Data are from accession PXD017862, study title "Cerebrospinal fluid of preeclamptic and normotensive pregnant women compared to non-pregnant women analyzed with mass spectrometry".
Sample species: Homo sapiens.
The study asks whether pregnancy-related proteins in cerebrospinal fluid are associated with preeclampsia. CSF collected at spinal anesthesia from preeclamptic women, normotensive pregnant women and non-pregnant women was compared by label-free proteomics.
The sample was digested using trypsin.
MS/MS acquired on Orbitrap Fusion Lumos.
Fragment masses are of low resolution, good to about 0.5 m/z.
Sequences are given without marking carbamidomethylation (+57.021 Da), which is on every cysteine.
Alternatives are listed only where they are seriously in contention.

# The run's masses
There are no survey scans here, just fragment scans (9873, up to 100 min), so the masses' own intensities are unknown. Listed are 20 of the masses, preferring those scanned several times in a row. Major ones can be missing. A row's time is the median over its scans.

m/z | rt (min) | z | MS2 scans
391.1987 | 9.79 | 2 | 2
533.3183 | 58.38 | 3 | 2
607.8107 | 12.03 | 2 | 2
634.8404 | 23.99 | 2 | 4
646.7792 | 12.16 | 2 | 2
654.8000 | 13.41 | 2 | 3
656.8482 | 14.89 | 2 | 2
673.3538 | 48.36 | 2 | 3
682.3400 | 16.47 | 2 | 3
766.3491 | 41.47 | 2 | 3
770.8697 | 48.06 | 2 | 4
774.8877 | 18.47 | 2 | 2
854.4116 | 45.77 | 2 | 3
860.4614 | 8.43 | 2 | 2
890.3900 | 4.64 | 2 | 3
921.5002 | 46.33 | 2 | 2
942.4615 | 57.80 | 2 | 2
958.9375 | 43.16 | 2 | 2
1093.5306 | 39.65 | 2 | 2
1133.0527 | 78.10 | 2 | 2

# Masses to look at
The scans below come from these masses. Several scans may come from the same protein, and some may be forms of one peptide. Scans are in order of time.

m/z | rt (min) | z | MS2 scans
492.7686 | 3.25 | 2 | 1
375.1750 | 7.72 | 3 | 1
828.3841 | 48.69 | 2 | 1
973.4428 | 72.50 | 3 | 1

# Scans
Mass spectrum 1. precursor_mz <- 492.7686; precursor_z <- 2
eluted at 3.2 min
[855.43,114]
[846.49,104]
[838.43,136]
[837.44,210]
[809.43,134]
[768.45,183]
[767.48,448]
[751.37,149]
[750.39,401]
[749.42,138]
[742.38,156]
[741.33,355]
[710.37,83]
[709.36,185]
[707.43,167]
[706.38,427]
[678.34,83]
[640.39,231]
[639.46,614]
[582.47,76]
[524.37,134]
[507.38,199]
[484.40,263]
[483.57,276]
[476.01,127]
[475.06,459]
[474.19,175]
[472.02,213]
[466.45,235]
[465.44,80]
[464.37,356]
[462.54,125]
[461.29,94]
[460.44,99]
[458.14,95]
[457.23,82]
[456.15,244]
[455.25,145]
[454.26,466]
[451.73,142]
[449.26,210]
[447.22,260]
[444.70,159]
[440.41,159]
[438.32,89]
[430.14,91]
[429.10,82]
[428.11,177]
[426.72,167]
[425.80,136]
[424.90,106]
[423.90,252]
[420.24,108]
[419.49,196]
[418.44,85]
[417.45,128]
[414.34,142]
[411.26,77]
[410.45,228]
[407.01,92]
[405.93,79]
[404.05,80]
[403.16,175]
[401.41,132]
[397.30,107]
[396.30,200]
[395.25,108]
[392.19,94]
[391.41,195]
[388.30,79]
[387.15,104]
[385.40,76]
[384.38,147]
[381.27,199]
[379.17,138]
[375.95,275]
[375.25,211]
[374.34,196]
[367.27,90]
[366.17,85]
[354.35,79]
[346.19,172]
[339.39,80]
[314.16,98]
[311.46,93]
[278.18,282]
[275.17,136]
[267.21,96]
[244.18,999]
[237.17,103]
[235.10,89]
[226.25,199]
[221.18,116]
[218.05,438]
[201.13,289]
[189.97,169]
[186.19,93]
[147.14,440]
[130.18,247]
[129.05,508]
Peaks accounted for:
129.05 → y1-H2O+
147.14 → y1+
189.97 → a2+
218.05 → b2+
244.18 → y2+
346.19 → b3+
403.16 → b4+
454.26 → y4+
455.25 → y4+ iso1
464.37 → y8++
582.47 → y5+
639.46 → y6+
640.39 → y6+ iso1
741.33 → b7+
742.38 → b7+ iso1
767.48 → y7+
768.45 → y7+ iso1
Proposed peptide: GCQGKPLPK (confident, 99%)
Source protein: Mast/stem cell growth factor receptor Kit (KIT, P10721)

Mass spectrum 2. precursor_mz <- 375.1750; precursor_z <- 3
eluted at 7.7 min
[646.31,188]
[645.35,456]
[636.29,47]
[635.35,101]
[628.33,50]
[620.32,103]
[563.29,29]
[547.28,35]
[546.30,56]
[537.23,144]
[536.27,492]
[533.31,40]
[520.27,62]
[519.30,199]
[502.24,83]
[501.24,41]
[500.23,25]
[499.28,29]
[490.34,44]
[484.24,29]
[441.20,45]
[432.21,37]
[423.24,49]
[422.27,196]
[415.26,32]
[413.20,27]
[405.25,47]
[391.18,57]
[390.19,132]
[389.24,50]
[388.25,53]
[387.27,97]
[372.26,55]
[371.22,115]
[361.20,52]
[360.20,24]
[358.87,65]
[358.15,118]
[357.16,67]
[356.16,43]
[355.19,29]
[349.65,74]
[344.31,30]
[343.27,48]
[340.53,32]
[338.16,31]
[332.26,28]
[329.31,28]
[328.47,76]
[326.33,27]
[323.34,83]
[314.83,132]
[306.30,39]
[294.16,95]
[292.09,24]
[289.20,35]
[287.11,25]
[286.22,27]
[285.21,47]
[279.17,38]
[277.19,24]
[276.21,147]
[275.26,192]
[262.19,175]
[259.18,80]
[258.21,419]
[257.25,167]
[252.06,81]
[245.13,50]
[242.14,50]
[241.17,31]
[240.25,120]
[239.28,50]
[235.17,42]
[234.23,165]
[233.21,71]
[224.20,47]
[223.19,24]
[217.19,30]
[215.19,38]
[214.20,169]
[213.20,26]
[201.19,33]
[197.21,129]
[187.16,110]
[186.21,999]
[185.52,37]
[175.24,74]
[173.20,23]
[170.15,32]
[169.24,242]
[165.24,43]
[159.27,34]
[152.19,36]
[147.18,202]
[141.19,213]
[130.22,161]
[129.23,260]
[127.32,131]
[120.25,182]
Peaks accounted for:
120.25 → imm. F
147.18 → y1+
186.21 → b3++
258.21 → b2+
294.16 → y2+
314.83 → b5++
371.22 → b3+
628.33 → b5+
Proposed peptide: CPICPMAFK (possible, 55%); or other (possible, 45%)
Source protein: Zinc finger protein 687 (ZNF687, Q8N1G0) (or a close relative), if the peptide is right

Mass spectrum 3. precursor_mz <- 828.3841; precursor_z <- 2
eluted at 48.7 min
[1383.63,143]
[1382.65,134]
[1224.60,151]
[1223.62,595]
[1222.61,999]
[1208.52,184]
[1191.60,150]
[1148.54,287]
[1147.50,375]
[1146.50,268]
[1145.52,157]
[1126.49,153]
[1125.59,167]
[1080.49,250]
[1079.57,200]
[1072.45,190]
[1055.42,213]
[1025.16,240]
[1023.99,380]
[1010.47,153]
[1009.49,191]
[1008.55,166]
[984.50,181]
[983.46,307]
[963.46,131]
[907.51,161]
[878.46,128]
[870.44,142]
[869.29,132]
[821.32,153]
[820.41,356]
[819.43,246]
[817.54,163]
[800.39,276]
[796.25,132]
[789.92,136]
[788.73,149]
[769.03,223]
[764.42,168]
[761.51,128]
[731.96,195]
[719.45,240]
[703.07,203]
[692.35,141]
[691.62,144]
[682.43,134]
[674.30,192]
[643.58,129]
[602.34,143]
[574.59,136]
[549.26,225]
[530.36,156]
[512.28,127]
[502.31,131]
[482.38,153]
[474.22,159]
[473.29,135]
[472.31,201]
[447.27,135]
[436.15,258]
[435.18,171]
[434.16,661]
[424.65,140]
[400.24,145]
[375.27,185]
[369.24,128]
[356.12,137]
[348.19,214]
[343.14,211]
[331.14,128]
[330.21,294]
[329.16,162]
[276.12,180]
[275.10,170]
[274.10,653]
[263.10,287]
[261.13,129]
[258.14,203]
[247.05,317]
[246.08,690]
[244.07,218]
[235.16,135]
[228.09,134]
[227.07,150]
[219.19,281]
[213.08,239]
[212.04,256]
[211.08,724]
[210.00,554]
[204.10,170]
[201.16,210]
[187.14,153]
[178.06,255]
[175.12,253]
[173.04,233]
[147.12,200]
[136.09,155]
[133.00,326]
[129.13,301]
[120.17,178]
Peaks accounted for:
129.13 → y1-H2O+
133.00 → a1+
136.09 → imm. Y
147.12 → y1+
246.08 → a2+
258.14 → y2-H2O+
274.10 → b2+
276.12 → y2+
434.16 → b3+
435.18 → b3+ iso1
436.15 → y3+
549.26 → y4+
602.34 → b5+
719.45 → y6+
819.43 → parent-H2O++
820.41 → y7+
821.32 → y7+ iso1
983.46 → y8+
984.50 → y8+ iso1
1125.59 → y10+
1222.61 → y11+
1223.62 → y11+ iso1
1382.65 → y12+
1383.63 → y12+ iso1
Proposed peptide: CLCPAAYTGILCEK (confident, 99%)
Source protein: Netrin-G1 (NTNG1, Q9Y2I2)

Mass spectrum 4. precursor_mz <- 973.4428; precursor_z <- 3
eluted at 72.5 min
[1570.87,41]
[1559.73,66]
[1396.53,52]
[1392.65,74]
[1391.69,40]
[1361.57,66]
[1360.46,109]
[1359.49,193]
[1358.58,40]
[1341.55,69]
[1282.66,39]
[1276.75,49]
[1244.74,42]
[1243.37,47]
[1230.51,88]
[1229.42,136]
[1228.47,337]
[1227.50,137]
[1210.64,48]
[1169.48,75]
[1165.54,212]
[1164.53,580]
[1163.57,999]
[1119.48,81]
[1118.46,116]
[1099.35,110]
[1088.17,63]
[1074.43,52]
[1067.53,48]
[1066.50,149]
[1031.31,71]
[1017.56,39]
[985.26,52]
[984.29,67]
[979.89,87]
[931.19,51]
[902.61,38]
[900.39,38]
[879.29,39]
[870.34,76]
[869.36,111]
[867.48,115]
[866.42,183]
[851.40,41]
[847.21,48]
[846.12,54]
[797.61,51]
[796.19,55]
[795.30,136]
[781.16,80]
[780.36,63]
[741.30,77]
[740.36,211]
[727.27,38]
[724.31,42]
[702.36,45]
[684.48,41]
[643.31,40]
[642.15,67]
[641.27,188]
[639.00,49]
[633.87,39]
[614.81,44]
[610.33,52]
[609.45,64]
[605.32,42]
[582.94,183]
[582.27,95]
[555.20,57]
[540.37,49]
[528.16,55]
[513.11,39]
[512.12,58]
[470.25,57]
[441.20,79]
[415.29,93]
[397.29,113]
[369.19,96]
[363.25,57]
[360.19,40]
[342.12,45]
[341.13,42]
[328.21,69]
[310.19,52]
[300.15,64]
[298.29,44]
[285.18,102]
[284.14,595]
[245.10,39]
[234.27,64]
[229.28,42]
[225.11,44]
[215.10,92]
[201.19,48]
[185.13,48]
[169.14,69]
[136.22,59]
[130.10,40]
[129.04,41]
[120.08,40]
Peaks accounted for:
120.08 → imm. F
201.19 → b2+
298.29 → b3+
369.19 → b4+
740.36 → b15++
780.36 → b9+
781.16 → b16-H2O++
851.40 → b10+
1066.50 → b12+
1067.53 → b12+ iso1
1118.46 → y18++
1169.48 → b22++
1359.49 → y24++
Proposed peptide: AEPAGSAVPAQSRPCVDCHAFEFMQR (probable, 90%)
Source protein: NELL2-interacting cell ontogeny regulator 1 (NICOL1, Q5BLP8)

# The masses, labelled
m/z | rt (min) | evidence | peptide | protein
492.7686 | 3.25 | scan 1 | GCQGKPLPK | KIT
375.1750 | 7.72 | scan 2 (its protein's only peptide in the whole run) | CPICPMAFK (uncertain) | ZNF687 (or a close relative), if the peptide is right (rests on one peptide)
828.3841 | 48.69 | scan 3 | CLCPAAYTGILCEK | NTNG1
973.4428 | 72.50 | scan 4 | AEPAGSAVPAQSRPCVDCHAFEFMQR | NICOL1